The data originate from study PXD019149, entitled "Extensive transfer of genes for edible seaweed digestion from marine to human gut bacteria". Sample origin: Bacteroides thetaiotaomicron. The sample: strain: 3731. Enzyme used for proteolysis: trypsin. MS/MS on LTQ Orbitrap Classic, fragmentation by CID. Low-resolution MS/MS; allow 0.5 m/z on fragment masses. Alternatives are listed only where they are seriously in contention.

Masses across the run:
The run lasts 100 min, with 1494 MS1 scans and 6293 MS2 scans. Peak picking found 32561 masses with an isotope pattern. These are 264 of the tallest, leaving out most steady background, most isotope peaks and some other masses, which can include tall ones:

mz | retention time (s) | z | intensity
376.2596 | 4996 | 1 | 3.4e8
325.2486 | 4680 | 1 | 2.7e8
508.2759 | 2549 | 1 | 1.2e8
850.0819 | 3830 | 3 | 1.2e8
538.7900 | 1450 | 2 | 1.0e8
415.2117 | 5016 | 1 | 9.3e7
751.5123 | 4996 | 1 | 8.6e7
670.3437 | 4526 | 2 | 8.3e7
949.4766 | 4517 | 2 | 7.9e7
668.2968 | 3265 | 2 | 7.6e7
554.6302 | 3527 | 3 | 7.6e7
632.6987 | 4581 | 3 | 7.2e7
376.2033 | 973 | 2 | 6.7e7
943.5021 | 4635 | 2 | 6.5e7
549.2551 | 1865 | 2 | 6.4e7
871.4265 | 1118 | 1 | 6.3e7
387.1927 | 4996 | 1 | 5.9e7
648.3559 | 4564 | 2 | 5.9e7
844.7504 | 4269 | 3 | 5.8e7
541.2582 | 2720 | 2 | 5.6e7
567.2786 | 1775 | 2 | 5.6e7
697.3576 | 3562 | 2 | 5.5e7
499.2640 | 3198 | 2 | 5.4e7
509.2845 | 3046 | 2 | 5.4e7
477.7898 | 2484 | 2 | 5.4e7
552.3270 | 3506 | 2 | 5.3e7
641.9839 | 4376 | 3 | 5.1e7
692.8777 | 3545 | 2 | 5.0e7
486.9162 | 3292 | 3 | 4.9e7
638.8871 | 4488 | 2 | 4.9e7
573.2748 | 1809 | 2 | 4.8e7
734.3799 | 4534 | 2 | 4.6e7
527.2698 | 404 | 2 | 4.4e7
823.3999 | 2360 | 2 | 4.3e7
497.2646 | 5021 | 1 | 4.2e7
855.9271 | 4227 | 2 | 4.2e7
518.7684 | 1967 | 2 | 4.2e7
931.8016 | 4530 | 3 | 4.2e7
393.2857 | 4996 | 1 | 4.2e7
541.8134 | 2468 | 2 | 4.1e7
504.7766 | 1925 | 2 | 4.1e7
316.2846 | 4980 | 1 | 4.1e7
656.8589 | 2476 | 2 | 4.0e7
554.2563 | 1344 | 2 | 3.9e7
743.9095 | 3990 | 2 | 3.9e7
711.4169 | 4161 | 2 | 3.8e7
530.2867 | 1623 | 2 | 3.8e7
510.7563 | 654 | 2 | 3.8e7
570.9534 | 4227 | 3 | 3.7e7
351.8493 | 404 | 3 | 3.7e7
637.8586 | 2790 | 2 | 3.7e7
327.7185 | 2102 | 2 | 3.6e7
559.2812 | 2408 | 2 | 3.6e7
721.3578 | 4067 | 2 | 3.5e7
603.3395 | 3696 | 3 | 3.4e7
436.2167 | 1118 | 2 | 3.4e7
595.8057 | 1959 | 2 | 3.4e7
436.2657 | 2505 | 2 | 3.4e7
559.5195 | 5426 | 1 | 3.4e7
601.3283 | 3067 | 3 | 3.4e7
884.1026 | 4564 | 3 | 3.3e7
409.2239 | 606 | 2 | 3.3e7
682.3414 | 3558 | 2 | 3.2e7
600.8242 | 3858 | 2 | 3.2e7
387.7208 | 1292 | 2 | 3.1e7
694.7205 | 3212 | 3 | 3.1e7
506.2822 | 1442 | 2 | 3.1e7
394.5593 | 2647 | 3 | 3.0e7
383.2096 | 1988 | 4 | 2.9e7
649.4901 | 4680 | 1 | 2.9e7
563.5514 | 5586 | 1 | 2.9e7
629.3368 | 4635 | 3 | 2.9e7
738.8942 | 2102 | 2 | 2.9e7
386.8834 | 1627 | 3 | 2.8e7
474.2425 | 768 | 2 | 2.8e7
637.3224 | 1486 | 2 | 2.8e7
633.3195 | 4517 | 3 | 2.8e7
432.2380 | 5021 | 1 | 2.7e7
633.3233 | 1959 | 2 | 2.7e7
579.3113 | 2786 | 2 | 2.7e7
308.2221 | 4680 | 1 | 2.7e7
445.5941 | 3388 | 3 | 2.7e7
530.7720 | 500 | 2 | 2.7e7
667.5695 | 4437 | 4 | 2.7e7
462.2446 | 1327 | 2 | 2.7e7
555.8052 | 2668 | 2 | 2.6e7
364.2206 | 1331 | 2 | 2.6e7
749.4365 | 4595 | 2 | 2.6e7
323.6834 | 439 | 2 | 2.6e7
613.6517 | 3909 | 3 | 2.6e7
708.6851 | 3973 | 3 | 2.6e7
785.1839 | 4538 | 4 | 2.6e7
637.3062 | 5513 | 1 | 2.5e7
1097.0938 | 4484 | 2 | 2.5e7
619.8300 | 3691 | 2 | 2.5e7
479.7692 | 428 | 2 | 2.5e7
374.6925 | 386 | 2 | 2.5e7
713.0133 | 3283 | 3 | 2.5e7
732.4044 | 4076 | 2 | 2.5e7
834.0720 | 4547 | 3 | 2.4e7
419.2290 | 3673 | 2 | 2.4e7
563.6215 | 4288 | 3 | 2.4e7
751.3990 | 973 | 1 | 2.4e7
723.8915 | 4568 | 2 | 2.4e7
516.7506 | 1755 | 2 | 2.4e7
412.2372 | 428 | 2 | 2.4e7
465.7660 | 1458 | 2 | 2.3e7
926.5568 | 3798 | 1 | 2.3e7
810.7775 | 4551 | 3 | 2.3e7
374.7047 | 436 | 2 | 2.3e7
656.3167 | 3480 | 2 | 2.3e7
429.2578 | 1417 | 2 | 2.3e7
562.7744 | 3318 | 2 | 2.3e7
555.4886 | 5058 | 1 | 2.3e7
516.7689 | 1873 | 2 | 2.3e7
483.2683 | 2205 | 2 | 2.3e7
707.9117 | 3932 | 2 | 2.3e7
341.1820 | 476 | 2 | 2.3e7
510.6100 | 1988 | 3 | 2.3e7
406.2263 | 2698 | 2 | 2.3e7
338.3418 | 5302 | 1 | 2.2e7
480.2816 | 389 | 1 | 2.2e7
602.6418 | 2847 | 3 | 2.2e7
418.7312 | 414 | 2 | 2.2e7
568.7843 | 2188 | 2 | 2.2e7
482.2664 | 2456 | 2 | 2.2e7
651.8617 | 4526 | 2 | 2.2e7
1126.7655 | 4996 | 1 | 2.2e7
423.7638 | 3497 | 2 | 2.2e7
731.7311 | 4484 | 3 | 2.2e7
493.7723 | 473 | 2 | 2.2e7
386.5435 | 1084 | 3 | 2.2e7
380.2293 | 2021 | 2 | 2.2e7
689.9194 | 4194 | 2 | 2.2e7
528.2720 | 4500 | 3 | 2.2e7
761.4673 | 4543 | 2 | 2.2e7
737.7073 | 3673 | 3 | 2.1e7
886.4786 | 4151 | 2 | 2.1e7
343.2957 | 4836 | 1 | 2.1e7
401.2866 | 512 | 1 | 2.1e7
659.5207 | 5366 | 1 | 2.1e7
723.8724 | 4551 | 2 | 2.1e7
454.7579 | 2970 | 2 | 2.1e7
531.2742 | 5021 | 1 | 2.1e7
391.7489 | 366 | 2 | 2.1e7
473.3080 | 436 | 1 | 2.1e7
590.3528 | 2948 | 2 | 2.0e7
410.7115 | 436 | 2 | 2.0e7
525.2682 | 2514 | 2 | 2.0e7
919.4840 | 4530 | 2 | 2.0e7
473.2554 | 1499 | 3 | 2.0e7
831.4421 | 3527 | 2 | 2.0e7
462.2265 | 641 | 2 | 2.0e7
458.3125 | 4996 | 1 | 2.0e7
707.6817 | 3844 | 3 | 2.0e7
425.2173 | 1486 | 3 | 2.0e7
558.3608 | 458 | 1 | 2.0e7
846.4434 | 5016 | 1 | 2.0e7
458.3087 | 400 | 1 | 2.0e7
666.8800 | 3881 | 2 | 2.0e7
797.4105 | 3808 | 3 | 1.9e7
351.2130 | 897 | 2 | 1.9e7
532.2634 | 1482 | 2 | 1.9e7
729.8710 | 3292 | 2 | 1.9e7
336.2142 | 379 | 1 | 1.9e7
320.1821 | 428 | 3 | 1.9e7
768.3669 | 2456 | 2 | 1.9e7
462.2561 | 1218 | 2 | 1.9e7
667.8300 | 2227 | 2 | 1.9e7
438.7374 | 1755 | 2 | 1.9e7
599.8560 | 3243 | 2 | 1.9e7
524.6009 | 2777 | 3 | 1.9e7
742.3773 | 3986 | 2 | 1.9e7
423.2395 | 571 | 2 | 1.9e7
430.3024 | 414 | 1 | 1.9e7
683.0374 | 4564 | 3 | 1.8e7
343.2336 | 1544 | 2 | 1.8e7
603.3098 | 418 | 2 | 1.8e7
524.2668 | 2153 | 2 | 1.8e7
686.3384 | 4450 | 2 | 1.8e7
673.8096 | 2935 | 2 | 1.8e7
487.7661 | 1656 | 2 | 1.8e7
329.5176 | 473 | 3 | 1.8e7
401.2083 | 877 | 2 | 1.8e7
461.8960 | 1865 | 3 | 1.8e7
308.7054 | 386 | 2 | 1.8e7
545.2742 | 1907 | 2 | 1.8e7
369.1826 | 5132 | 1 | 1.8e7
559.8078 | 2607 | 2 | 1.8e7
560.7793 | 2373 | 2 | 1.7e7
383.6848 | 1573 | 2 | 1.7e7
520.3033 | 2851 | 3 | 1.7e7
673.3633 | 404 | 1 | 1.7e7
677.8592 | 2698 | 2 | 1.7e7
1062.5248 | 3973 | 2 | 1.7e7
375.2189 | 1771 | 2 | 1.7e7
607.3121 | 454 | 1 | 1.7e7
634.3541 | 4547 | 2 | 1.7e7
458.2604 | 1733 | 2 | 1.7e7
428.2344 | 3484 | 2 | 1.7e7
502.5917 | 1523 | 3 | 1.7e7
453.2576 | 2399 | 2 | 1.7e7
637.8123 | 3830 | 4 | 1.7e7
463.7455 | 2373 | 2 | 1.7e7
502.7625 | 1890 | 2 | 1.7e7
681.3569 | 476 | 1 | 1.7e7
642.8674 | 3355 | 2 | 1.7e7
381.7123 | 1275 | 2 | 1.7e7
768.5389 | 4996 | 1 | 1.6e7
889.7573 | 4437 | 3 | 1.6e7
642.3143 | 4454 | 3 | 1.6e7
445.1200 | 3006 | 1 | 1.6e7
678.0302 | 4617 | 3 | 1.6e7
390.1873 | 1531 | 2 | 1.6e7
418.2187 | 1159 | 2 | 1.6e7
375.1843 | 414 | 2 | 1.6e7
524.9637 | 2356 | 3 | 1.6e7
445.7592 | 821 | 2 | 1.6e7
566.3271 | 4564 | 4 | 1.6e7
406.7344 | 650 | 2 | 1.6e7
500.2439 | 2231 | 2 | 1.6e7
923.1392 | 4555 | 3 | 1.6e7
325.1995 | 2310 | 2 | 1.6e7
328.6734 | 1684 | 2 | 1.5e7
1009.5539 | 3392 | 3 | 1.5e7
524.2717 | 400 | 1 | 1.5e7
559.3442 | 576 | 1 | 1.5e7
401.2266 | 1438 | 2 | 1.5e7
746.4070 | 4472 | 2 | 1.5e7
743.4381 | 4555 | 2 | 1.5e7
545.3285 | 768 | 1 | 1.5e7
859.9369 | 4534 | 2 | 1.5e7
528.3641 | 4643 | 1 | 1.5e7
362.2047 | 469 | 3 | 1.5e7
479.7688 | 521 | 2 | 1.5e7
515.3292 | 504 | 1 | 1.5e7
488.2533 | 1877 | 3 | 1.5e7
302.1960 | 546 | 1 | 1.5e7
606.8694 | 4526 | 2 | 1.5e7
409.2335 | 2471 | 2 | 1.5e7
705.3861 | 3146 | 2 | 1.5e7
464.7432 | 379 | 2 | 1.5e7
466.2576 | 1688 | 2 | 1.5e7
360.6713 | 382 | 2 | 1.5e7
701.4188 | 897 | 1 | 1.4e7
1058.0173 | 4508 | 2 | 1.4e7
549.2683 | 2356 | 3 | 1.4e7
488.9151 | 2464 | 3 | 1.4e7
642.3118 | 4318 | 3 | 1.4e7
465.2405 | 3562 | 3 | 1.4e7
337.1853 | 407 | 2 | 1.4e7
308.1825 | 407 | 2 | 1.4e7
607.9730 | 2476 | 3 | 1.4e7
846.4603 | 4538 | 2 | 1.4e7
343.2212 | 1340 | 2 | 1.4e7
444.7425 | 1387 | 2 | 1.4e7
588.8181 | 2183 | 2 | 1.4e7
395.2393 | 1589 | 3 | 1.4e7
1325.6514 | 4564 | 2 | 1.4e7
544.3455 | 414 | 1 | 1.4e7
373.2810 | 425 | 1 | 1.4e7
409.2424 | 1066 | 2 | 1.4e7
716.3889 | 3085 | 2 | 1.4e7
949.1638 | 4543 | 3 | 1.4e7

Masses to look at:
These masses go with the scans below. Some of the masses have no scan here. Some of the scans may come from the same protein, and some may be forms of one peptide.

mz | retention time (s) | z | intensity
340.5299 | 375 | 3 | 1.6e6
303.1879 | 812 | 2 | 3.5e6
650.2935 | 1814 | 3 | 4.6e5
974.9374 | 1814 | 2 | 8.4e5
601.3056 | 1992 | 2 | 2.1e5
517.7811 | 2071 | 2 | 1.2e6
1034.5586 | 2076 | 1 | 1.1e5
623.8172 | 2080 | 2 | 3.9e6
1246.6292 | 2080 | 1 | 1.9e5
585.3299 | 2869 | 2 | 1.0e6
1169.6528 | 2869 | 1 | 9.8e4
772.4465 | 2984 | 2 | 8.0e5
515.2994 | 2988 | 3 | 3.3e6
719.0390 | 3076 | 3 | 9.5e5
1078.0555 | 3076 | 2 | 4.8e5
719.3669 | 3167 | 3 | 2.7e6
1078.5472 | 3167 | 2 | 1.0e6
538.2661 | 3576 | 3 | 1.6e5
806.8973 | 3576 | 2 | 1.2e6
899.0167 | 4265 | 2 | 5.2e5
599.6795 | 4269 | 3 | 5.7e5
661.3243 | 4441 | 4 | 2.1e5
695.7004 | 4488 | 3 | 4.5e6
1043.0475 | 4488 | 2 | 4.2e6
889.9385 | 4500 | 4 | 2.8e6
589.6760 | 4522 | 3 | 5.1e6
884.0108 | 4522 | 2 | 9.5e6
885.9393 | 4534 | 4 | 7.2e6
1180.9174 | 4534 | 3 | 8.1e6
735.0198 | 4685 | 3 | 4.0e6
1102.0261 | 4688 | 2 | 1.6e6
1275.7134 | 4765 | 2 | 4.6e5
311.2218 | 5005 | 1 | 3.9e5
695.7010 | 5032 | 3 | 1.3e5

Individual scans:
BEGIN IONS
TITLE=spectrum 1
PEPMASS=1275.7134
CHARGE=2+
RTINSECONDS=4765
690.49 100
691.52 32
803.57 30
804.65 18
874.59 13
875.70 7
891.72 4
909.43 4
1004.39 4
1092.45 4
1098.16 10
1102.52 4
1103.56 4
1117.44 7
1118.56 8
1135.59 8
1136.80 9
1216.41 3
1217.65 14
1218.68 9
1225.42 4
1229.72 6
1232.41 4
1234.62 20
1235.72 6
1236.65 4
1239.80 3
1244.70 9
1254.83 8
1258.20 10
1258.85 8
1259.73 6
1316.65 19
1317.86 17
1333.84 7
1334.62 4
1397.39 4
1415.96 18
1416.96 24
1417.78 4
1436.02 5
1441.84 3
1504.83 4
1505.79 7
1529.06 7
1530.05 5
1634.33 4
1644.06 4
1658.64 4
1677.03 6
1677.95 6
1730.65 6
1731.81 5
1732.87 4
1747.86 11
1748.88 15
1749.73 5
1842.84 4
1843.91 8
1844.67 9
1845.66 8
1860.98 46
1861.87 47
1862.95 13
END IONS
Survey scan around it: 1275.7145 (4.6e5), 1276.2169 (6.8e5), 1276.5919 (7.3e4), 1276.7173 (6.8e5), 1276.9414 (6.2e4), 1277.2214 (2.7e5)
Proposed peptides:
#1 ENIPLENVLIVVDDLALPFGTLR - 90%
From: Peptidyl-tRNA hydrolase (pth, Q89YZ2)
Peak labels: 690.49 -> y6, 1861.87 -> b17 iso1, 1860.98 -> b17, 691.52 -> y6 iso1, 803.57 -> y7, 1234.62 -> b11, 1316.65 -> y12, 1415.96 -> y13, 804.65 -> y7 iso1, 1217.65 -> y11, 874.59 -> y8, 1747.86 -> b16, 1218.68 -> y11 iso1, 1118.56 -> b10-NH3, 1843.91 -> b17-NH3, 1135.59 -> b10, 1333.84 -> b12, 1529.06 -> y14, 875.70 -> y8 iso1, 1677.03 -> b15, 1677.95 -> b15 iso1, 1235.72 -> b11 iso1, 1530.05 -> y14 iso1, 1102.52 -> y10, 909.43 -> b8, 1004.39 -> b9-H2O

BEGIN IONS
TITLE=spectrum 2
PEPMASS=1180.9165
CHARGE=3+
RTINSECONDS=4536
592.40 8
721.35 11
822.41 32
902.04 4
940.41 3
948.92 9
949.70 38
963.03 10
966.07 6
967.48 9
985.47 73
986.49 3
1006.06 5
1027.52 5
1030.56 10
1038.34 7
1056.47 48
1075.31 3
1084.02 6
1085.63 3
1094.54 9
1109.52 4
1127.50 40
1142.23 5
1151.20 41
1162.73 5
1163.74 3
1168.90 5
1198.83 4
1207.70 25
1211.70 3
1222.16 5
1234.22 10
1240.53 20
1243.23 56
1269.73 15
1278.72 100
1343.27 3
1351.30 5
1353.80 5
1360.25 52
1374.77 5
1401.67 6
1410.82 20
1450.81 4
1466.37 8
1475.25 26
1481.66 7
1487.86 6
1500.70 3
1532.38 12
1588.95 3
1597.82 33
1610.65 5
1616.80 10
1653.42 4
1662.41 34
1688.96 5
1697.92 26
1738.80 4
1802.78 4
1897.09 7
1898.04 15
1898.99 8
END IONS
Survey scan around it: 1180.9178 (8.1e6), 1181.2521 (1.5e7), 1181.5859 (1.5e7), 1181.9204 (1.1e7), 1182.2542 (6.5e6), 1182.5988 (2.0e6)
Proposed peptides:
#1 ILVISDSKEPEYLEGEGAEQILAAYTENMEAK - 99%
From: DUF4136 domain-containing protein (DW011_12390, A0A0N7IAU0)
Peak labels: 1278.72 -> y23^2 or b24^2, 985.47 -> y8, 1243.23 -> b23^2, 1360.25 -> b25^2, 1056.47 -> y9, 1151.20 -> b21^2, 1127.50 -> y10, 1662.41 -> b30^2, 1597.82 -> b29^2, 822.41 -> y7, 1475.25 -> b27^2, 1697.92 -> b31^2, 1207.70 -> b22^2, 1410.82 -> b26^2, 1240.53 -> y11, 1269.73 -> b24-H2O^2 or y23-H2O^2, 1532.38 -> b28^2, 721.35 -> y6, 963.03 -> y18^2, 1234.22 -> b23-H2O^2, 1030.56 -> b19^2, 1616.80 -> b14, 1094.54 -> b20^2, 1466.37 -> b27-H2O^2, 592.40 -> y5, 1481.66 -> y13, 1487.86 -> b13, 1084.02 -> y20^2, 966.07 -> b18^2, 1401.67 -> b26-H2O^2, 1351.30 -> b25-H2O^2, 1610.65 -> y14, 1688.96 -> b31-H2O^2, 1374.77 -> b12, 1027.52 -> y19^2, 1353.80 -> y12, 1142.23 -> b21-H2O^2, 1738.80 -> y16, 1109.52 -> y10-H2O, 1450.81 -> y26^2, 902.04 -> b16^2, 1653.42 -> b30-H2O^2, 1802.78 -> b16, 1343.27 -> y24^2, 1211.70 -> b11, 1085.63 -> b20-H2O^2, 986.49 -> y8 iso1

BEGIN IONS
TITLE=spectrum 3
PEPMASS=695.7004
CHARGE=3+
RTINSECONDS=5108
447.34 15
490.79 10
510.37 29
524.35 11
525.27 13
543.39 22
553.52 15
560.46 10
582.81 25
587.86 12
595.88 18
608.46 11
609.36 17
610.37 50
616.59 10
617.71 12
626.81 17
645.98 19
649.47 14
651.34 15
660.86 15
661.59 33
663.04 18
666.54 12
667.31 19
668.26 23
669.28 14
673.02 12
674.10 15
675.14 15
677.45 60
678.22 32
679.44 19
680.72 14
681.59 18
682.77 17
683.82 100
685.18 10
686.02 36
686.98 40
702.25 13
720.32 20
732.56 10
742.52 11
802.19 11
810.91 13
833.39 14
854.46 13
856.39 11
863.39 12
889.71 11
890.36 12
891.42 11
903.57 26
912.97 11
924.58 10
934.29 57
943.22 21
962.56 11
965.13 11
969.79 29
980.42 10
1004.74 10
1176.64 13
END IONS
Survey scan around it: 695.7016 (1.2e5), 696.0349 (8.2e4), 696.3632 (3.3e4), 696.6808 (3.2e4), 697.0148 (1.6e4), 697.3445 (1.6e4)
Proposed peptides:
#1 VTFDSGILFTTGNATLSAAAK - 99%
From: OmpA family protein (DW011_15625, A0A415LZ68)
Peak labels: 683.82 -> y14^2, 677.45 -> b13^2, 934.29 -> b19^2 or y19-H2O^2, 661.59 -> y7, 903.57 -> y10, 543.39 -> y6-NH3, 943.22 -> y19^2, 720.32 -> b7, 626.81 -> y13^2, 447.34 -> y5, 553.52 -> y12^2, 833.39 -> b8, 962.56 -> b9-H2O, 1004.74 -> y11, 732.56 -> y8, 980.42 -> b9, 560.46 -> y6

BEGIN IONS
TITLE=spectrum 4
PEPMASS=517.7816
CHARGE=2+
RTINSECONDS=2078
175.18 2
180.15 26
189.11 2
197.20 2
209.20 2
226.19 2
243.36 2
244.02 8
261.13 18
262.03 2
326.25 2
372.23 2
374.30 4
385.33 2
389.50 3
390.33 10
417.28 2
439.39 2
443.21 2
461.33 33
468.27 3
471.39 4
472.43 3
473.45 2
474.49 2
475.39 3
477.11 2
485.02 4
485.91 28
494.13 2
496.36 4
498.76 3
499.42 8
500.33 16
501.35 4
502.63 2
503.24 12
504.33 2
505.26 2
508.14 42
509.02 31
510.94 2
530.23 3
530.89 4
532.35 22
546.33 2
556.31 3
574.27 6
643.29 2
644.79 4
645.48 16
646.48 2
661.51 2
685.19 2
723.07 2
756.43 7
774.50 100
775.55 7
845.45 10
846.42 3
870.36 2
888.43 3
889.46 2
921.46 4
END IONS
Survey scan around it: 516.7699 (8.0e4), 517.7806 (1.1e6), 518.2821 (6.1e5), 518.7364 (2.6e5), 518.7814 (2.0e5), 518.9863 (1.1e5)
Proposed peptides:
#1 LM[+15.9949]ELASINK - 99%
From: S8 family serine peptidase (KQP68_21420, A0AAQ2PL98)
Peak labels: 774.50 -> y7, 461.33 -> y4, 532.35 -> y5, 261.13 -> b2 or y2, 645.48 -> y6, 503.24 -> b4, 390.33 -> b3, 775.55 -> y7 iso1, 574.27 -> b5, 374.30 -> y3, 921.46 -> y8, 888.43 -> b8, 556.31 -> b5-H2O, 443.21 -> y4-H2O, 646.48 -> y6 iso1, 643.29 -> b6-H2O, 546.33 -> a5, 504.33 -> b4 iso1, 372.23 -> b3-H2O

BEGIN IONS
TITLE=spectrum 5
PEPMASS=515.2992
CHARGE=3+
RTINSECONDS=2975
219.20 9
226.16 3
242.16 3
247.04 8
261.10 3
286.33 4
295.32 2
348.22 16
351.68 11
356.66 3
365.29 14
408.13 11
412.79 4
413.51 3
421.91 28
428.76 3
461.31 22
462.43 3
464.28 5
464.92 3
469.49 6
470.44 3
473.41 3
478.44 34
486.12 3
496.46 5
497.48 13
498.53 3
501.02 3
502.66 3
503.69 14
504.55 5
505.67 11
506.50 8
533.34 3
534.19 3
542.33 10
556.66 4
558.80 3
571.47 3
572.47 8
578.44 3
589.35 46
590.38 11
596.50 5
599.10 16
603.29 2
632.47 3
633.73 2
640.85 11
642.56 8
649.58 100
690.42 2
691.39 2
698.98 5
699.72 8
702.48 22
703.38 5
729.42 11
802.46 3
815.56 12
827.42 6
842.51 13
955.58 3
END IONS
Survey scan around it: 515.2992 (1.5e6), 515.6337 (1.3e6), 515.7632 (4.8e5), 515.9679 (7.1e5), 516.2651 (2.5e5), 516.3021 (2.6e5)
Proposed peptides:
#1 FVKEPQLLQLSNK - 99%
From: S8 family serine peptidase (KQP68_21420, A0AAQ2PL98)
Peak labels: 649.58 -> y11^2, 589.35 -> y5, 478.44 -> b8^2, 421.91 -> b7^2, 461.31 -> y4, 702.48 -> y6, 348.22 -> y3, 599.10 -> b10^2, 365.29 -> b6^2, 842.51 -> b7, 815.56 -> y7, 640.85 -> y11-NH3^2 or y11-H2O^2, 408.13 -> y7^2, 351.68 -> y6^2, 590.38 -> y5 iso1, 729.42 -> b6, 542.33 -> b9^2, 219.20 -> a2, 247.04 -> b2, 642.56 -> b11^2, 703.38 -> y6 iso1, 698.98 -> y12^2, 955.58 -> b8, 462.43 -> y4 iso1, 261.10 -> y2

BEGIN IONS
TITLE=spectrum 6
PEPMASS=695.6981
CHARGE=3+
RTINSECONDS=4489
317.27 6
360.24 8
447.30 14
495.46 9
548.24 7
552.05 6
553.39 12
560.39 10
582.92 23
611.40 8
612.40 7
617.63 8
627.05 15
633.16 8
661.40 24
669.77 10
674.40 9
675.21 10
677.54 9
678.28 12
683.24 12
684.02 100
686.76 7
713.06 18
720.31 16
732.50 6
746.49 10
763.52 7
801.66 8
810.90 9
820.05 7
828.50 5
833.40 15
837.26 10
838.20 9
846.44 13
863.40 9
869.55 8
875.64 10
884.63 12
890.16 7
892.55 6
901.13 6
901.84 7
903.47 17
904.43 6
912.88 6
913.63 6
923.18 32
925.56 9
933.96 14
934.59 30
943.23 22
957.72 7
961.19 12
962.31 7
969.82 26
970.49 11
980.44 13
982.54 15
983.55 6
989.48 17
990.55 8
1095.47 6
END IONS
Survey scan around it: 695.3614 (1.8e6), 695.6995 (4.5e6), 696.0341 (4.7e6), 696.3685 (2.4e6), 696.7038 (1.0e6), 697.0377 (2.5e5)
Same precursor as scan 3, but 10 min earlier. The peaks in common include scan 3's y5, y6, y7, y8, y10, y12^2, y13^2 and y19^2.
Proposed peptides:
#1 VTFDSGILFTTGNATLSAAAK - 99%
From: OmpA family protein (DW011_15625, A0A415LZ68)
Peak labels: 934.59 -> b19^2, 969.82 -> b20^2, 661.40 -> y7, 582.92 -> b11-H2O^2, 943.23 -> y19^2, 713.06 -> b14^2, 903.47 -> y10, 720.31 -> b7, 627.05 -> y13^2, 833.40 -> b8, 447.30 -> y5, 980.44 -> b9, 846.44 -> y9, 553.39 -> y12^2, 683.24 -> y14^2, 961.19 -> b20-H2O^2, 560.39 -> y6, 810.90 -> b16-H2O^2, 677.54 -> b13^2, 925.56 -> b19-H2O^2, 863.40 -> b17^2, 611.40 -> b12-H2O^2, 360.24 -> y4, 869.55 -> y18^2, 820.05 -> b16^2, 763.52 -> b15^2, 904.43 -> y10 iso1, 732.50 -> y8, 828.50 -> y9-H2O

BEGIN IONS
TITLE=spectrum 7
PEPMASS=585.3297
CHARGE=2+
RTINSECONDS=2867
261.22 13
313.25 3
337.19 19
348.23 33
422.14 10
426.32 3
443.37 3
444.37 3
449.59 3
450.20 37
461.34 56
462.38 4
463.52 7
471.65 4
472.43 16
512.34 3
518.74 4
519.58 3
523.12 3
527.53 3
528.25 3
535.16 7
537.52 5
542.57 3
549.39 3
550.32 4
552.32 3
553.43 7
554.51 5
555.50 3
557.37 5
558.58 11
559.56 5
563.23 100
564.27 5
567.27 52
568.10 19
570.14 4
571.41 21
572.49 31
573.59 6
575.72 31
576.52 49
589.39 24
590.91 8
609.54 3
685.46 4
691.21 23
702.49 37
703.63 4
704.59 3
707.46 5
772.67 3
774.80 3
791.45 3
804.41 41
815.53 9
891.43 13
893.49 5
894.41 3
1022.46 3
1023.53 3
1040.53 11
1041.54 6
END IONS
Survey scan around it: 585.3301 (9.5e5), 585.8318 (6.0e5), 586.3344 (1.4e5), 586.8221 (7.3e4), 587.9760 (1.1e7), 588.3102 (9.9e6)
Against scan 5, the neutral mass is about 374.23 Da lighter. Recurring here: scan 5's y2, y3, y4, y5, y6 and y7.
Proposed peptides:
#1 EPQLLQLSNK - 99%
From: S8 family serine peptidase (KQP68_21420, A0AAQ2PL98)
Peak labels: 461.34 -> y4, 576.52 -> parent-H2O^2, 702.49 -> y6, 450.20 -> b4-H2O, 348.23 -> y3, 589.39 -> y5, 571.41 -> y5-H2O, 337.19 -> b3-H2O, 472.43 -> y8^2, 261.22 -> y2, 891.43 -> b8-H2O, 1040.53 -> y9, 815.53 -> y7, 553.43 -> a5, 1041.54 -> y9 iso1, 685.46 -> y6-NH3, 462.38 -> y4 iso1, 703.63 -> y6 iso1, 1023.53 -> b9, 443.37 -> y4-H2O

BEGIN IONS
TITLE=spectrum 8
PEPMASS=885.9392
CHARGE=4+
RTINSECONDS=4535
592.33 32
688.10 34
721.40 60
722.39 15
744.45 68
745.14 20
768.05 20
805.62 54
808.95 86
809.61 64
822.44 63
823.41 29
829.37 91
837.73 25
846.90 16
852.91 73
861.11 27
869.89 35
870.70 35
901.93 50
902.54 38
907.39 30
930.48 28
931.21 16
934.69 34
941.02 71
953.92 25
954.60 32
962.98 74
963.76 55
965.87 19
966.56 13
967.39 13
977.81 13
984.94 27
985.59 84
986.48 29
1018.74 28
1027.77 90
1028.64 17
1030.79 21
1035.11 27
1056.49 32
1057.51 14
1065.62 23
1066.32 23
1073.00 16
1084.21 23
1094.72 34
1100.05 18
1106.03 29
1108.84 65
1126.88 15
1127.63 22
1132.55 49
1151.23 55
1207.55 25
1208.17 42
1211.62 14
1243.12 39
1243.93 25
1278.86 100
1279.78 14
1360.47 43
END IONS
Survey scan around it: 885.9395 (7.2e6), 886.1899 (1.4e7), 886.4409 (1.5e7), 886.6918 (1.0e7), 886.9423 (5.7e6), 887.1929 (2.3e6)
The same neutral mass as scan 2, in a different charge state and at about the same time. Shared peaks include that scan's y5, y6, y7, y9, y10, y18^2, y19^2 and y20^2.
Proposed peptides:
#1 ILVISDSKEPEYLEGEGAEQILAAYTENMEAK - 99%
From: DUF4136 domain-containing protein (DW011_12390, A0A0N7IAU0)
Peak labels: 1278.86 -> y23^2 or b24^2, 1027.77 -> y19^2, 808.95 -> b14^2, 985.59 -> y8 or b9, 962.98 -> y18^2, 744.45 -> b13^2, 822.44 -> y7, 721.40 -> y6, 1151.23 -> b21^2, 901.93 -> b16^2, 1360.47 -> b25^2, 1243.12 -> b23^2, 869.89 -> y16^2, 688.10 -> b12^2, 934.69 -> y17^2, 1094.72 -> b20^2, 1056.49 -> y9, 592.33 -> y5, 823.41 -> y7 iso1, 930.48 -> b17^2, 1035.11 -> y28^3, 1207.55 -> b22^2, 837.73 -> b15^2, 1084.21 -> y20^2, 1065.62 -> b10-NH3, 1127.63 -> y10, 1030.79 -> b19^2, 722.39 -> y6 iso1, 1211.62 -> b11, 1057.51 -> y9 iso1

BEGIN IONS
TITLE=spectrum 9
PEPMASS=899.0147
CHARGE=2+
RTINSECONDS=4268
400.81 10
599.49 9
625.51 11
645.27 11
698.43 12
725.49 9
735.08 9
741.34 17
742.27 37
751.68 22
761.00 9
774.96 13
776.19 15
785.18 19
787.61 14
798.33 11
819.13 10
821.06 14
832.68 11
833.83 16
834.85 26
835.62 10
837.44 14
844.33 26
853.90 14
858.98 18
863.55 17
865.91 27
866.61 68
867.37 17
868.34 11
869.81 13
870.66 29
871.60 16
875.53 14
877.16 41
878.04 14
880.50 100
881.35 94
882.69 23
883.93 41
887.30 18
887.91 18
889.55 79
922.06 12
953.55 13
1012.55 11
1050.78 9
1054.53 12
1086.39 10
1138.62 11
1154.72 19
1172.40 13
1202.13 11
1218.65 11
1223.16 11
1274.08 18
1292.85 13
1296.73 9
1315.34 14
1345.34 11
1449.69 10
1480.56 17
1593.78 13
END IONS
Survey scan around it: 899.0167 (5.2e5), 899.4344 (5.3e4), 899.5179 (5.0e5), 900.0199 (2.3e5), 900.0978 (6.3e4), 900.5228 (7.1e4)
Proposed peptides:
#1 GAAIGAAIGTAVGAGTGALIGK - 90%
From: OmpA family protein (DW011_15625, A0A415LZ68)
Peak labels: 889.55 -> parent-H2O^2, 870.66 -> y21^2, 844.33 -> y10, 1154.72 -> y14-H2O, 787.61 -> y9, 1593.78 -> b20, 953.55 -> b12, 698.43 -> y8-H2O, 625.51 -> b8, 1138.62 -> b15, 1296.73 -> b17

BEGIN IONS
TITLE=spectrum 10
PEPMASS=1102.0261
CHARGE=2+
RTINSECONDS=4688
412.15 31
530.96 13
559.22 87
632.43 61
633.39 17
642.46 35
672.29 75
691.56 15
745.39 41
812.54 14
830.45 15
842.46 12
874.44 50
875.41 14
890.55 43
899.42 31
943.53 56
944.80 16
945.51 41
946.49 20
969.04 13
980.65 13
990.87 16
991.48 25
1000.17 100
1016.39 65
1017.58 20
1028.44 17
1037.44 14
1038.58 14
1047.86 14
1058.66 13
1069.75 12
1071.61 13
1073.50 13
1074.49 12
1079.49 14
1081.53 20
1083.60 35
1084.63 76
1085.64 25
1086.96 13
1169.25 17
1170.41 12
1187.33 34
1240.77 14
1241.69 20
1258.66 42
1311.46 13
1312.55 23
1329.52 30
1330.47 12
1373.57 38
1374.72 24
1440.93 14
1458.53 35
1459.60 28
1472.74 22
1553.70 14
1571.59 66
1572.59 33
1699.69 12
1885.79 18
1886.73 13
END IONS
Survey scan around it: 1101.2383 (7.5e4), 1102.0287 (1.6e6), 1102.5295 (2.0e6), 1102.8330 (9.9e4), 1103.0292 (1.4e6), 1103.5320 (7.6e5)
Proposed peptides:
#1 NEMENLVDEIAAEIKGEIGE - 99%
From: Gas vesicle protein (BatF92_16460, A0A0P0FMX8)
Peak labels: 1000.17 -> b18^2, 1571.59 -> b14, 1016.39 -> y10, 632.43 -> y6, 943.53 -> b17^2, 874.44 -> y8, 1258.66 -> y12, 745.39 -> y7, 945.51 -> y9 or b8, 1373.57 -> y13, 1458.53 -> b13, 1187.33 -> b10, 1572.59 -> b14 iso1, 1329.52 -> b12, 1459.60 -> b13 iso1, 1374.72 -> y13 iso1, 1312.55 -> b12-NH3, 1472.74 -> y14, 1241.69 -> y12-NH3 or b11-NH3, 1017.58 -> y10 iso1, 1885.79 -> b17, 633.39 -> y6 iso1, 1028.44 -> b19^2, 830.45 -> b7, 875.41 -> y8 iso1, 1553.70 -> b14-H2O, 812.54 -> b7-H2O, 1311.46 -> b12-H2O, 1886.73 -> b17 iso1, 980.65 -> y18^2, 1699.69 -> b15 or y16, 1330.47 -> b12 iso1

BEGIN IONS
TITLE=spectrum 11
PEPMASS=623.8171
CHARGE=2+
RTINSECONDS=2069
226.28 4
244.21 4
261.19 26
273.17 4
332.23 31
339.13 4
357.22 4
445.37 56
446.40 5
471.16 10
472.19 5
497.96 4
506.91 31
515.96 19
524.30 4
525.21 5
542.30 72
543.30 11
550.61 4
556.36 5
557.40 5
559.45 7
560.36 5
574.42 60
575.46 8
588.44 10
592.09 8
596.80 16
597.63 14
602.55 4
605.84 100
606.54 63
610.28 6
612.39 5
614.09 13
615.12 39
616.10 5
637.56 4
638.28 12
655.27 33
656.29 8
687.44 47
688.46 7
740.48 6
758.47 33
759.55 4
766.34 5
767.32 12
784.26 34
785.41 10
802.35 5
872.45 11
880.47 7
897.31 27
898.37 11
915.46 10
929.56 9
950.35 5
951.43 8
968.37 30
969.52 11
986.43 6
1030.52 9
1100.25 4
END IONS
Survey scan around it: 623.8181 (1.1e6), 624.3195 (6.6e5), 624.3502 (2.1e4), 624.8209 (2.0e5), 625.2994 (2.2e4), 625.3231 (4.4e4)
Proposed peptides:
#1 ESTGNALELANK - 99%
From: S8 family serine peptidase (KQP68_21420, A0AAQ2PL98)
Peak labels: 542.30 -> b6-H2O, 574.42 -> y5, 445.37 -> y4, 687.44 -> y6, 615.12 -> parent-H2O^2, 655.27 -> b7-H2O, 758.47 -> y7, 332.23 -> y3, 261.19 -> y2, 515.96 -> y10^2, 543.30 -> b6-H2O iso1, 872.45 -> y8, 915.46 -> b9, 471.16 -> b5-H2O, 1030.52 -> y10, 929.56 -> y9, 575.46 -> y5 iso1, 688.46 -> y6 iso1, 559.45 -> y11^2, 986.43 -> b10, 740.48 -> y7-H2O, 446.40 -> y4 iso1, 802.35 -> b8, 556.36 -> y5-H2O, 759.55 -> y7 iso1, 357.22 -> b4-H2O, 244.21 -> y2-NH3

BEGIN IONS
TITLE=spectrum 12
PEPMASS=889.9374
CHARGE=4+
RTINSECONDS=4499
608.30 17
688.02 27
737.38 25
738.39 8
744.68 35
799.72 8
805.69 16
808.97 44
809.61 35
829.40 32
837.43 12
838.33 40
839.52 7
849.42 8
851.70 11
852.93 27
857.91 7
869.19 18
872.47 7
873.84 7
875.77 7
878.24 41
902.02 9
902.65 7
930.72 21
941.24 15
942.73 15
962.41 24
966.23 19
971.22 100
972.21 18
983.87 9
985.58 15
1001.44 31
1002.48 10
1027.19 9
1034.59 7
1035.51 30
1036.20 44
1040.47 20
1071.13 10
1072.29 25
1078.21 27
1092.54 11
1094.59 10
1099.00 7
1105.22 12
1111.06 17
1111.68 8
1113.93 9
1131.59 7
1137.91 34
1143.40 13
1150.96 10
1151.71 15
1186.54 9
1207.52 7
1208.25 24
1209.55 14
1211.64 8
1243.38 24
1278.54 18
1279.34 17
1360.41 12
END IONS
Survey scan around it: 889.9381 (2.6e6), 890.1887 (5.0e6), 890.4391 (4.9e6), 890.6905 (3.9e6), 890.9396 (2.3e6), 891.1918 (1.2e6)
Compared with scan 8, the neutral mass is about 15.99 Da heavier. Shared peaks include scan 8's b15^2, b16^2, b17^2, b20^2, b21^2, b22^2, b23^2 and b25^2. Moved by the same mass, divided by the ion's charge: that scan's y5 to 608.30, y6 to 737.38, y7 to 838.33, y10 to 1143.40, y16^2 to 878.24.
Proposed peptides:
#1 ILVISDSKEPEYLEGEGAEQILAAYTENM[+15.9949]EAK - 99%
From: DUF4136 domain-containing protein (DW011_12390, A0A0N7IAU0)
Peak labels: 971.22 -> y18^2, 808.97 -> b14^2, 878.24 -> y16^2, 838.33 -> y7, 744.68 -> b13^2, 1001.44 -> y8, 1035.51 -> y19^2, 688.02 -> b12^2, 737.38 -> y6, 1243.38 -> b23^2, 930.72 -> b17^2, 1040.47 -> y28^3, 966.23 -> b18^2, 1111.06 -> y30^3, 608.30 -> y5, 942.73 -> y17^2, 985.58 -> b9, 1143.40 -> y10, 1360.41 -> b25^2, 837.43 -> b15^2, 1002.48 -> y8 iso1, 1094.59 -> b20^2, 1150.96 -> b21^2, 902.02 -> b16^2, 1211.64 -> b11, 849.42 -> y15^2, 738.39 -> y6 iso1, 1207.52 -> b22^2

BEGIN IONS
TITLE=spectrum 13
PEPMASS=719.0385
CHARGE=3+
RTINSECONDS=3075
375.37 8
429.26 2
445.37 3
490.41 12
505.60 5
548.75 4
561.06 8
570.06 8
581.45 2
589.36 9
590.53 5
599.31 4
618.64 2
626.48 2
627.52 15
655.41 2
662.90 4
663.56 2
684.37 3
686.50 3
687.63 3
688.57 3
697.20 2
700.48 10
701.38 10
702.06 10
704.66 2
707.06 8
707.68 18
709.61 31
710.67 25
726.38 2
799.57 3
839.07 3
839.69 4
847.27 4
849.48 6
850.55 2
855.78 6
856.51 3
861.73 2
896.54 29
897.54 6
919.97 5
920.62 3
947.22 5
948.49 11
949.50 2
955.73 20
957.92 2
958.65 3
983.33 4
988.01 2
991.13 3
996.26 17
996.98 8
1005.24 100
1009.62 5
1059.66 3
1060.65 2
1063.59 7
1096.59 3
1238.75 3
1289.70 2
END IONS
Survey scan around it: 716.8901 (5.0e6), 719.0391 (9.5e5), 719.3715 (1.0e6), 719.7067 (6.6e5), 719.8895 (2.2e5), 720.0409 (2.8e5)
Proposed peptides:
#1 QIEGAQVEQITDNNGLQAVK - 90%
From: OmpA family protein (DW011_15625, A0A415LZ68)
Peak labels: 1005.24 -> b19^2, 955.73 -> b18^2, 996.26 -> b19-H2O^2, 627.52 -> b6, 948.49 -> y18-H2O^2, 919.97 -> b17^2, 983.33 -> b9, 445.37 -> y4, 1059.66 -> y10, 1096.59 -> b10, 1060.65 -> y10 iso1, 726.38 -> b7

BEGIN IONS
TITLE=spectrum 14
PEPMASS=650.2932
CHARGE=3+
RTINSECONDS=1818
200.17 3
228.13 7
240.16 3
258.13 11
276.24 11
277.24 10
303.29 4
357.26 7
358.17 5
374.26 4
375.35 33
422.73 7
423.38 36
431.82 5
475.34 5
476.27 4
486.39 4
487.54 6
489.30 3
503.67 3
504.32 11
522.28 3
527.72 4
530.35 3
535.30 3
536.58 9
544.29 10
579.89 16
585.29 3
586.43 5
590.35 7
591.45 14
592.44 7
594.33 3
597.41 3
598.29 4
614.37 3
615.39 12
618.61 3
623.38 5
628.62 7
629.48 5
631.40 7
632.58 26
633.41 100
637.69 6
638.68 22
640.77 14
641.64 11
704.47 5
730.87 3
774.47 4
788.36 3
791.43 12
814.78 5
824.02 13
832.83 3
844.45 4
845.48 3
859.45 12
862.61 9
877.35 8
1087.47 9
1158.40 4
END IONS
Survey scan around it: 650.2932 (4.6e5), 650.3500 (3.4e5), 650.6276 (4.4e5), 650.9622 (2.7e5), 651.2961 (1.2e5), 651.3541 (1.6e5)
Proposed peptides:
#1 GVQGM[+15.9949]GESDPIASNDTAAGR - 99%
From: OmpA family protein (DW011_15625, A0A415LZ68)
Peak labels: 579.89 -> b12^2, 824.02 -> b17^2 or y17-H2O^2, 791.43 -> y8, 859.45 -> b18^2 or b9-H2O, 544.29 -> b11^2, 536.58 -> y11^2, 862.61 -> y9, 1087.47 -> b11, 877.35 -> b9, 357.26 -> y4-NH3, 590.35 -> y6, 475.34 -> y5, 623.38 -> b13^2, 704.47 -> y7, 844.45 -> y9-H2O, 1158.40 -> b12, 303.29 -> y3, 374.26 -> y4, 788.36 -> b16^2, 489.30 -> b5, 594.33 -> y12^2, 730.87 -> y15^2, 832.83 -> y17^2

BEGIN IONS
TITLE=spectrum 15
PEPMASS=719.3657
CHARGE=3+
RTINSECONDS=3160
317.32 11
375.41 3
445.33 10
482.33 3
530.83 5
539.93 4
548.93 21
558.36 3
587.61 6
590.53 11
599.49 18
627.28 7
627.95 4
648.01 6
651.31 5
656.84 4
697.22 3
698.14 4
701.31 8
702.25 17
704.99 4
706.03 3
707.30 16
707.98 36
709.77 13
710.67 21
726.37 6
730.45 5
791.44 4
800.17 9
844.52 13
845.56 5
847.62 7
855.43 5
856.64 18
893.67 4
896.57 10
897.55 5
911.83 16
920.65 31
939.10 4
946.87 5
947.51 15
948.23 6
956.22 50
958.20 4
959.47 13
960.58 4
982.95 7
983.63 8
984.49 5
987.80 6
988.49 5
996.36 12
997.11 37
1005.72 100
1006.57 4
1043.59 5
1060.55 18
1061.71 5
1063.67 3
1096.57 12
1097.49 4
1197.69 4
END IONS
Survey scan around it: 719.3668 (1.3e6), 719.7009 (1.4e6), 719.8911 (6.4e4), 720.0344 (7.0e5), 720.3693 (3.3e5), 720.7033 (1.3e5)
Compared with scan 13, this peptide measures about 0.98 Da heavier. The peaks in common include scan 13's b6, b7, b9, b10, b18^2, b19^2 and y4.
Proposed peptides:
#1 QIEGAQVEQITDNN[+0.9840]GLQAVK - 95%
From: OmpA family protein (DW011_15625, A0A415LZ68)
Peak labels: 1005.72 -> b19^2, 956.22 -> b18^2, 920.65 -> b17^2, 548.93 -> b10^2, 856.64 -> b16^2, 599.49 -> b11^2, 1060.55 -> y10, 844.52 -> y8, 959.47 -> y9, 1096.57 -> b10, 590.53 -> b11-H2O^2, 317.32 -> y3, 445.33 -> y4, 800.17 -> b15^2, 983.63 -> b9, 627.28 -> b6, 726.37 -> b7, 855.43 -> b8, 730.45 -> y7, 984.49 -> b9 iso1, 1061.71 -> y10 iso1, 651.31 -> y12^2, 530.83 -> y10^2, 845.56 -> y8 iso1, 1097.49 -> b10 iso1, 893.67 -> y17^2, 958.20 -> y18^2, 656.84 -> b12^2, 960.58 -> y9 iso1, 1197.69 -> b11, 482.33 -> b5-NH3, 558.36 -> y5

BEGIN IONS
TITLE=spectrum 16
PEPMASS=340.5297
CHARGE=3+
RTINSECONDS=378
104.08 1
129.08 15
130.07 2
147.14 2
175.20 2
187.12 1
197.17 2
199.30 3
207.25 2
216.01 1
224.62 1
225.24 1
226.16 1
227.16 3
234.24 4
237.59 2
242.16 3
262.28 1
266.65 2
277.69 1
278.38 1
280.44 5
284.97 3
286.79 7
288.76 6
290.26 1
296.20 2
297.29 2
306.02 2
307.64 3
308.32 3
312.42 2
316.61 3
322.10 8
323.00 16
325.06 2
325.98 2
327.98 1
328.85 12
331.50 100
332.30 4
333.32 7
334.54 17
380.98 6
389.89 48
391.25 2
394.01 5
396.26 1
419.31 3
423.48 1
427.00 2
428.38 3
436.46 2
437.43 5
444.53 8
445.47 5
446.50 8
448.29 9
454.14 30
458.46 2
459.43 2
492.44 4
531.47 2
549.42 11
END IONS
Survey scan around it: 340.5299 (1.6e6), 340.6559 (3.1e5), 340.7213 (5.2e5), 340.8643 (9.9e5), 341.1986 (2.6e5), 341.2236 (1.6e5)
Proposed peptides:
#1 LKSDKDVSK - 99%
From: S8 family serine peptidase (KQP68_21420, A0AAQ2PL98)
Peak labels: 389.89 -> y7^2, 454.14 -> y8^2, 334.54 -> parent-H2O^3, 129.08 -> y1-H2O, 448.29 -> y4, 333.32 -> y3, 286.79 -> b5^2, 288.76 -> y5^2, 437.43 -> b8^2, 234.24 -> y2, 242.16 -> b2, 147.14 -> y1

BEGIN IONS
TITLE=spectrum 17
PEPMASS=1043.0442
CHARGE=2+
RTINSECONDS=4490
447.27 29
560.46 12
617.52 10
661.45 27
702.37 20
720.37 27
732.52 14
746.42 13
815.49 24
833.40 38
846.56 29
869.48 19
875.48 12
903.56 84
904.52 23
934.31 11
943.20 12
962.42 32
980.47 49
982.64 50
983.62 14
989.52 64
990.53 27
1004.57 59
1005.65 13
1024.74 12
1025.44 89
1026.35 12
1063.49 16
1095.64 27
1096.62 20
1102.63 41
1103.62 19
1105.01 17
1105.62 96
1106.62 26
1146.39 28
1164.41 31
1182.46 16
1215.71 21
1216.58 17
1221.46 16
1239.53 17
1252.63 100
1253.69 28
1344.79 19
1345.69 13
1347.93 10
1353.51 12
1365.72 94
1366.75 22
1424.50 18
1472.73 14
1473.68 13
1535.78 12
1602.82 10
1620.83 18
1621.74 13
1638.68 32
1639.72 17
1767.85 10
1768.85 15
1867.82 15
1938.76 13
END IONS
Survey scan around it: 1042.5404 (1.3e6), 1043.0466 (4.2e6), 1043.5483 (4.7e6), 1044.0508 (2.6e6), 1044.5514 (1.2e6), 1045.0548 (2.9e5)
Same neutral mass as scan 6, in a different charge state and at about the same time. Recurring here: scan 6's y5, y6, y7, y8, y9, y10, y18^2 and y19^2.
Proposed peptides:
#1 VTFDSGILFTTGNATLSAAAK - 99%
From: OmpA family protein (DW011_15625, A0A415LZ68)
Peak labels: 1252.63 -> y13, 1105.62 -> y12, 1365.72 -> y14, 903.56 -> y10, 1004.57 -> y11, 980.47 -> b9, 833.40 -> b8, 962.42 -> b9-H2O, 846.56 -> y9, 447.27 -> y5, 1253.69 -> y13 iso1, 720.37 -> b7, 661.45 -> y7, 1106.62 -> y12 iso1, 815.49 -> b8-H2O, 904.52 -> y10 iso1, 1366.75 -> y14 iso1, 702.37 -> b7-H2O, 869.48 -> y18^2, 1620.83 -> b16-H2O, 1239.53 -> b12, 1063.49 -> b10-H2O, 732.52 -> y8, 1621.74 -> b16-H2O iso1, 1005.65 -> y11 iso1, 943.20 -> y19^2, 1535.78 -> y16, 560.46 -> y6

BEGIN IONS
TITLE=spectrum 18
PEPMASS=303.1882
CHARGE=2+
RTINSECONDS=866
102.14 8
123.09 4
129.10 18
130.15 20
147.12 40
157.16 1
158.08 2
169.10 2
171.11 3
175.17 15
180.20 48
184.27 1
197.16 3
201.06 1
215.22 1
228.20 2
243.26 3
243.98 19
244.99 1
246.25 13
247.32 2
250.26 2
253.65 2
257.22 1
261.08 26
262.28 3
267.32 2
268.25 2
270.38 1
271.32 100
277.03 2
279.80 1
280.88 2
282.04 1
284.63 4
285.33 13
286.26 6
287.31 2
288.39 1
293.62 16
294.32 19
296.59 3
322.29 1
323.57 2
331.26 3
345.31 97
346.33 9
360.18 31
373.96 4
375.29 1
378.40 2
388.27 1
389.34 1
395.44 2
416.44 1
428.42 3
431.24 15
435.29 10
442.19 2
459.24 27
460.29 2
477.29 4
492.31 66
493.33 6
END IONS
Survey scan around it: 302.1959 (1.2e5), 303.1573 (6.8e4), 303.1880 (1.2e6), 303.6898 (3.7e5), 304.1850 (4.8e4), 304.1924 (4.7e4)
Proposed peptides: unidentified

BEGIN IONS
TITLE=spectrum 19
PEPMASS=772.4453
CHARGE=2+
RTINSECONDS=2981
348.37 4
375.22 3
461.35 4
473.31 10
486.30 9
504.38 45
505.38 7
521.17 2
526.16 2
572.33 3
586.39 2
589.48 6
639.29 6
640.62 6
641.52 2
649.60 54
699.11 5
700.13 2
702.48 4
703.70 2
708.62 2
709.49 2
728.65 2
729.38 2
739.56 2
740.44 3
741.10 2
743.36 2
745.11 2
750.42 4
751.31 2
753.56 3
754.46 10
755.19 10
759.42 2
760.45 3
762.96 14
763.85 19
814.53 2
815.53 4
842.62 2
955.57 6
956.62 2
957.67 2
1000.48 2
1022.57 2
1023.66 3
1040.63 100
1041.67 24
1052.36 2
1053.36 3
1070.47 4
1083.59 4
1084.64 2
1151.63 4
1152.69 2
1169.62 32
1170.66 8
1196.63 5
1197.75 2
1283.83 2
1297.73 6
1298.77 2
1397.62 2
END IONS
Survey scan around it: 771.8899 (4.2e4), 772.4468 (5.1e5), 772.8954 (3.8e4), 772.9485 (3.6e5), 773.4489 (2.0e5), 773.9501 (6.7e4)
Same neutral mass as scan 5, in a different charge state and at about the same time. The peaks in common include scan 5's b8, y3, y4, y5, y6, y7, y11^2 and y12^2.
Proposed peptides:
#1 FVKEPQLLQLSNK - 99%
From: S8 family serine peptidase (KQP68_21420, A0AAQ2PL98)
Peak labels: 1040.63 -> y9, 649.60 -> y11^2, 504.38 -> b4, 1169.62 -> y10, 1041.67 -> y9 iso1, 762.96 -> parent-H2O^2, 486.30 -> b4-H2O, 1170.66 -> y10 iso1, 505.38 -> b4 iso1, 1297.73 -> y11, 589.48 -> y5, 955.57 -> b8, 1196.63 -> b10, 699.11 -> y12^2, 1083.59 -> b9, 702.48 -> y6, 1151.63 -> y10-H2O, 461.35 -> y4, 348.37 -> y3, 815.53 -> y7, 1023.66 -> y9-NH3, 572.33 -> y5-NH3, 375.22 -> b3, 842.62 -> b7, 729.38 -> b6, 956.62 -> b8 iso1, 1197.75 -> b10 iso1, 1084.64 -> b9 iso1, 1298.77 -> y11 iso1

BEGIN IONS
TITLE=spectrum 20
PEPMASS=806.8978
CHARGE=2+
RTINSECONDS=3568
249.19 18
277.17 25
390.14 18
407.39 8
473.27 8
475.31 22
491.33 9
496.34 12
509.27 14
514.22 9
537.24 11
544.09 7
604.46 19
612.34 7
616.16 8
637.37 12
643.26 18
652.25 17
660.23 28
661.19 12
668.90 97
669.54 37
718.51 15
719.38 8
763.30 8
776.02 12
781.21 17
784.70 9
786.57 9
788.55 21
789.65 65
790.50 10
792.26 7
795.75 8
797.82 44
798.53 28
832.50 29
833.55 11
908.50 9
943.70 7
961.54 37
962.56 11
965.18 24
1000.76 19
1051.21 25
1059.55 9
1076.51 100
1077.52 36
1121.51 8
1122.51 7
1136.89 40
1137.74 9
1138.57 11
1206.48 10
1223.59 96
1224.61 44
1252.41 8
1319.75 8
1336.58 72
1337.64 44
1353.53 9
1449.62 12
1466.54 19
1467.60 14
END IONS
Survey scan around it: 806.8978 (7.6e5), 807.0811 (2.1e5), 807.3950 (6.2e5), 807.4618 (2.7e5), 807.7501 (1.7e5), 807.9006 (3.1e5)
Proposed peptides:
#1 YILFDENNENTLK - 99%
From: S8 family serine peptidase (KQP68_21420, A0AAQ2PL98)
Peak labels: 1076.51 -> y9, 668.90 -> y11^2, 1223.59 -> y10, 1336.58 -> y11, 1337.64 -> y11 iso1, 797.82 -> parent-H2O^2, 1224.61 -> y10 iso1, 961.54 -> y8, 1077.52 -> y9 iso1, 832.50 -> y7, 277.17 -> b2, 475.31 -> y4, 604.46 -> y5, 1466.54 -> b12, 390.14 -> b3, 249.19 -> a2, 781.21 -> b6, 652.25 -> b5, 718.51 -> y6, 1467.60 -> b12 iso1, 509.27 -> a4, 1449.62 -> y12 or b12-NH3, 833.55 -> y7 iso1, 1138.57 -> b9, 962.56 -> y8 iso1, 537.24 -> b4, 1206.48 -> y10-NH3, 1059.55 -> y9-NH3, 1353.53 -> b11, 1121.51 -> b9-NH3, 763.30 -> b6-H2O, 1252.41 -> b10, 719.38 -> y6 iso1, 612.34 -> y10^2, 943.70 -> y8-H2O

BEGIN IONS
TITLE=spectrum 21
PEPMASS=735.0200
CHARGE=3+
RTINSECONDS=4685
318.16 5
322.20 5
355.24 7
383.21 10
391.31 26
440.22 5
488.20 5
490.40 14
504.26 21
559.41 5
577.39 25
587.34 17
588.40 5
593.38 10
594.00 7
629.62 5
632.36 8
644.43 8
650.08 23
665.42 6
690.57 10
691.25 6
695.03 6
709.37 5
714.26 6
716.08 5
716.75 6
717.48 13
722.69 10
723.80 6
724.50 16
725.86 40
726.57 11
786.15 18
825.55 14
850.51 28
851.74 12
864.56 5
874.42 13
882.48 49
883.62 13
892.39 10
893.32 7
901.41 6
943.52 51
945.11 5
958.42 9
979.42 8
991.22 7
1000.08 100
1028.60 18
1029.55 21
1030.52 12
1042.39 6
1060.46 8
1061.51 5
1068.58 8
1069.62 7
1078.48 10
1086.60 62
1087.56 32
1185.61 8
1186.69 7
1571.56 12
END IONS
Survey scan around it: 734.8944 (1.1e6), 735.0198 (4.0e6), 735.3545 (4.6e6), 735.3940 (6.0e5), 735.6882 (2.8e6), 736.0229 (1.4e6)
The same neutral mass as scan 10, at another charge and at about the same time. Shared peaks include that scan's b14, b17^2, b18^2, b19^2, y6 and y8.
Proposed peptides:
#1 NEMENLVDEIAAEIKGEIGE - 90%
From: Gas vesicle protein (BatF92_16460, A0A0P0FMX8)
Peak labels: 1000.08 -> b18^2, 943.52 -> b17^2, 850.51 -> y16^2 or b15^2, 504.26 -> y5 or b4, 1028.60 -> b19^2, 874.42 -> y8, 1571.56 -> b14, 632.36 -> y6, 991.22 -> b18-H2O^2, 665.42 -> b12^2, 714.26 -> b6-NH3, 318.16 -> y3

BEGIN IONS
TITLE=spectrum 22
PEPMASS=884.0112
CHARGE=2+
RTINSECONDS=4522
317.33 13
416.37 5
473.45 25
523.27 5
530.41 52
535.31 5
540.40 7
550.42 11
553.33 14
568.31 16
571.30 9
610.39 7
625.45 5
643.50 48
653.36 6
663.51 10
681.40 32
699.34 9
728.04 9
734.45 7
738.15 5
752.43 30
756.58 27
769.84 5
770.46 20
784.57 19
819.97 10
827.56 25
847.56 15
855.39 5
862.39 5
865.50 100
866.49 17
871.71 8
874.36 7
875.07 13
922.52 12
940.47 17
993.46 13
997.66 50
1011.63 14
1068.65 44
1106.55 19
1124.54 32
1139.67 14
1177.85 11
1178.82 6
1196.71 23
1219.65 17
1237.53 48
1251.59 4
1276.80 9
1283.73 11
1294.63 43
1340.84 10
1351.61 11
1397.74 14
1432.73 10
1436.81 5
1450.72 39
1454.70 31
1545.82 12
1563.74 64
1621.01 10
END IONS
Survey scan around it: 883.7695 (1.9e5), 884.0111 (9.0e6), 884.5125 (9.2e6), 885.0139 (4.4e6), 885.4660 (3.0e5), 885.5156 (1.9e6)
Proposed peptides:
#1 GAAIGGGSGAALGAILGGVIGK - 99%
From: OmpA family protein (DW011_15625, A0A415LZ68)
Peak labels: 865.50 -> b12-H2O, 1563.74 -> b20, 530.41 -> y6, 997.66 -> y11, 643.50 -> y7, 1237.53 -> b16, 1068.65 -> y12, 1294.63 -> b17, 1450.72 -> b19, 1124.54 -> b15, 681.40 -> b10-H2O, 1454.70 -> y18, 752.43 -> b11-H2O, 756.58 -> y8, 827.56 -> y9, 473.45 -> y5, 1196.71 -> y14, 770.46 -> b11, 784.57 -> y19^2, 1106.55 -> b15-H2O, 940.47 -> b13, 1219.65 -> b16-H2O, 1011.63 -> b14, 1139.67 -> y13, 1397.74 -> y17, 553.33 -> b8-H2O, 875.07 -> parent-H2O^2, 317.33 -> y3, 993.46 -> b14-H2O, 922.52 -> b13-H2O, 1545.82 -> b20-H2O, 1351.61 -> b18, 1283.73 -> y15, 1340.84 -> y16, 1432.73 -> b19-H2O, 819.97 -> y20^2, 1621.01 -> b21 or y20-H2O, 699.34 -> b10, 1276.80 -> b17-H2O, 571.30 -> b8, 728.04 -> y18^2, 610.39 -> b9-H2O, 535.31 -> y12^2, 416.37 -> y4, 1436.81 -> y18-H2O, 625.45 -> y7-H2O

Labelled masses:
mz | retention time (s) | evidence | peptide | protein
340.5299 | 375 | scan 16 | LKSDKDVSK | S8 family serine peptidase (A0AAQ2PL98)
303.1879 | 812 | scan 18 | unknown | -
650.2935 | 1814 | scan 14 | GVQGM[+15.9949]GESDPIASNDTAAGR | OmpA family protein (A0A415LZ68)
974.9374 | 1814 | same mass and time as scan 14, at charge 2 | GVQGM[+15.9949]GESDPIASNDTAAGR | OmpA family protein (A0A415LZ68)
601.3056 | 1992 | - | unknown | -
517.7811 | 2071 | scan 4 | LM[+15.9949]ELASINK | S8 family serine peptidase (A0AAQ2PL98)
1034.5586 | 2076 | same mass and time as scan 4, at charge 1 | LM[+15.9949]ELASINK | S8 family serine peptidase (A0AAQ2PL98)
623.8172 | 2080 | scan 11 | ESTGNALELANK | S8 family serine peptidase (A0AAQ2PL98)
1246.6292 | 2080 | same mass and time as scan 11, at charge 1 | ESTGNALELANK | S8 family serine peptidase (A0AAQ2PL98)
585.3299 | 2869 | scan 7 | EPQLLQLSNK | S8 family serine peptidase (A0AAQ2PL98)
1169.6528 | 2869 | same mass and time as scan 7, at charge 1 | EPQLLQLSNK | S8 family serine peptidase (A0AAQ2PL98)
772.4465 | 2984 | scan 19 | FVKEPQLLQLSNK | S8 family serine peptidase (A0AAQ2PL98)
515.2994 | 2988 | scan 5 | FVKEPQLLQLSNK | S8 family serine peptidase (A0AAQ2PL98)
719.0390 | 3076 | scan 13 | QIEGAQVEQITDNNGLQAVK | OmpA family protein (A0A415LZ68)
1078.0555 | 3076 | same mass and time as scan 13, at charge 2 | QIEGAQVEQITDNNGLQAVK | OmpA family protein (A0A415LZ68)
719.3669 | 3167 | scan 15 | QIEGAQVEQITDNN[+0.9840]GLQAVK | OmpA family protein (A0A415LZ68)
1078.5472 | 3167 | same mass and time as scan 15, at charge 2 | QIEGAQVEQITDNN[+0.9840]GLQAVK | OmpA family protein (A0A415LZ68)
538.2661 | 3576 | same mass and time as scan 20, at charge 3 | YILFDENNENTLK | S8 family serine peptidase (A0AAQ2PL98)
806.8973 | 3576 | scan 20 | YILFDENNENTLK | S8 family serine peptidase (A0AAQ2PL98)
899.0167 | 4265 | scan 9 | GAAIGAAIGTAVGAGTGALIGK | OmpA family protein (A0A415LZ68)
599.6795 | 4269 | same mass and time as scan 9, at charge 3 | GAAIGAAIGTAVGAGTGALIGK | OmpA family protein (A0A415LZ68)
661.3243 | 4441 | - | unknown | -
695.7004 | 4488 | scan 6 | VTFDSGILFTTGNATLSAAAK | OmpA family protein (A0A415LZ68)
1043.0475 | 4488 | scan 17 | VTFDSGILFTTGNATLSAAAK | OmpA family protein (A0A415LZ68)
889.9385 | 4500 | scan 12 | ILVISDSKEPEYLEGEGAEQILAAYTENM[+15.9949]EAK | DUF4136 domain-containing protein (A0A0N7IAU0)
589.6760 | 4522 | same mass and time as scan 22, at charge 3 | GAAIGGGSGAALGAILGGVIGK | OmpA family protein (A0A415LZ68)
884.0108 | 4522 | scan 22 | GAAIGGGSGAALGAILGGVIGK | OmpA family protein (A0A415LZ68)
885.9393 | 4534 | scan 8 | ILVISDSKEPEYLEGEGAEQILAAYTENMEAK | DUF4136 domain-containing protein (A0A0N7IAU0)
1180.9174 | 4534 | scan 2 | ILVISDSKEPEYLEGEGAEQILAAYTENMEAK | DUF4136 domain-containing protein (A0A0N7IAU0)
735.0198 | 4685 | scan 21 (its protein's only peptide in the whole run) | NEMENLVDEIAAEIKGEIGE | Gas vesicle protein (A0A0P0FMX8) (rests on one peptide)
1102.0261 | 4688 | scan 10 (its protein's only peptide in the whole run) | NEMENLVDEIAAEIKGEIGE | Gas vesicle protein (A0A0P0FMX8) (rests on one peptide)
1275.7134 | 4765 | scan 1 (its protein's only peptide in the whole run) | ENIPLENVLIVVDDLALPFGTLR | pth (rests on one peptide)
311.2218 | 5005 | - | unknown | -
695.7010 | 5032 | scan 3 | VTFDSGILFTTGNATLSAAAK | OmpA family protein (A0A415LZ68)

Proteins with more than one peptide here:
- Scans 3, 6, 9, 13, 14, 15, 17 and 22: 5 peptides of OmpA family protein (DW011_15625, A0A415LZ68). These scans cover residues 57-78, 81-102, 113-153 and 222-241 of its 266 residues.
- Scans 4, 5, 7, 11, 16, 19 and 20: 6 peptides of S8 family serine peptidase (KQP68_21420, A0AAQ2PL98). These scans cover residues 66-78, 87-99, 157-174 and 195-206 of its 601 residues.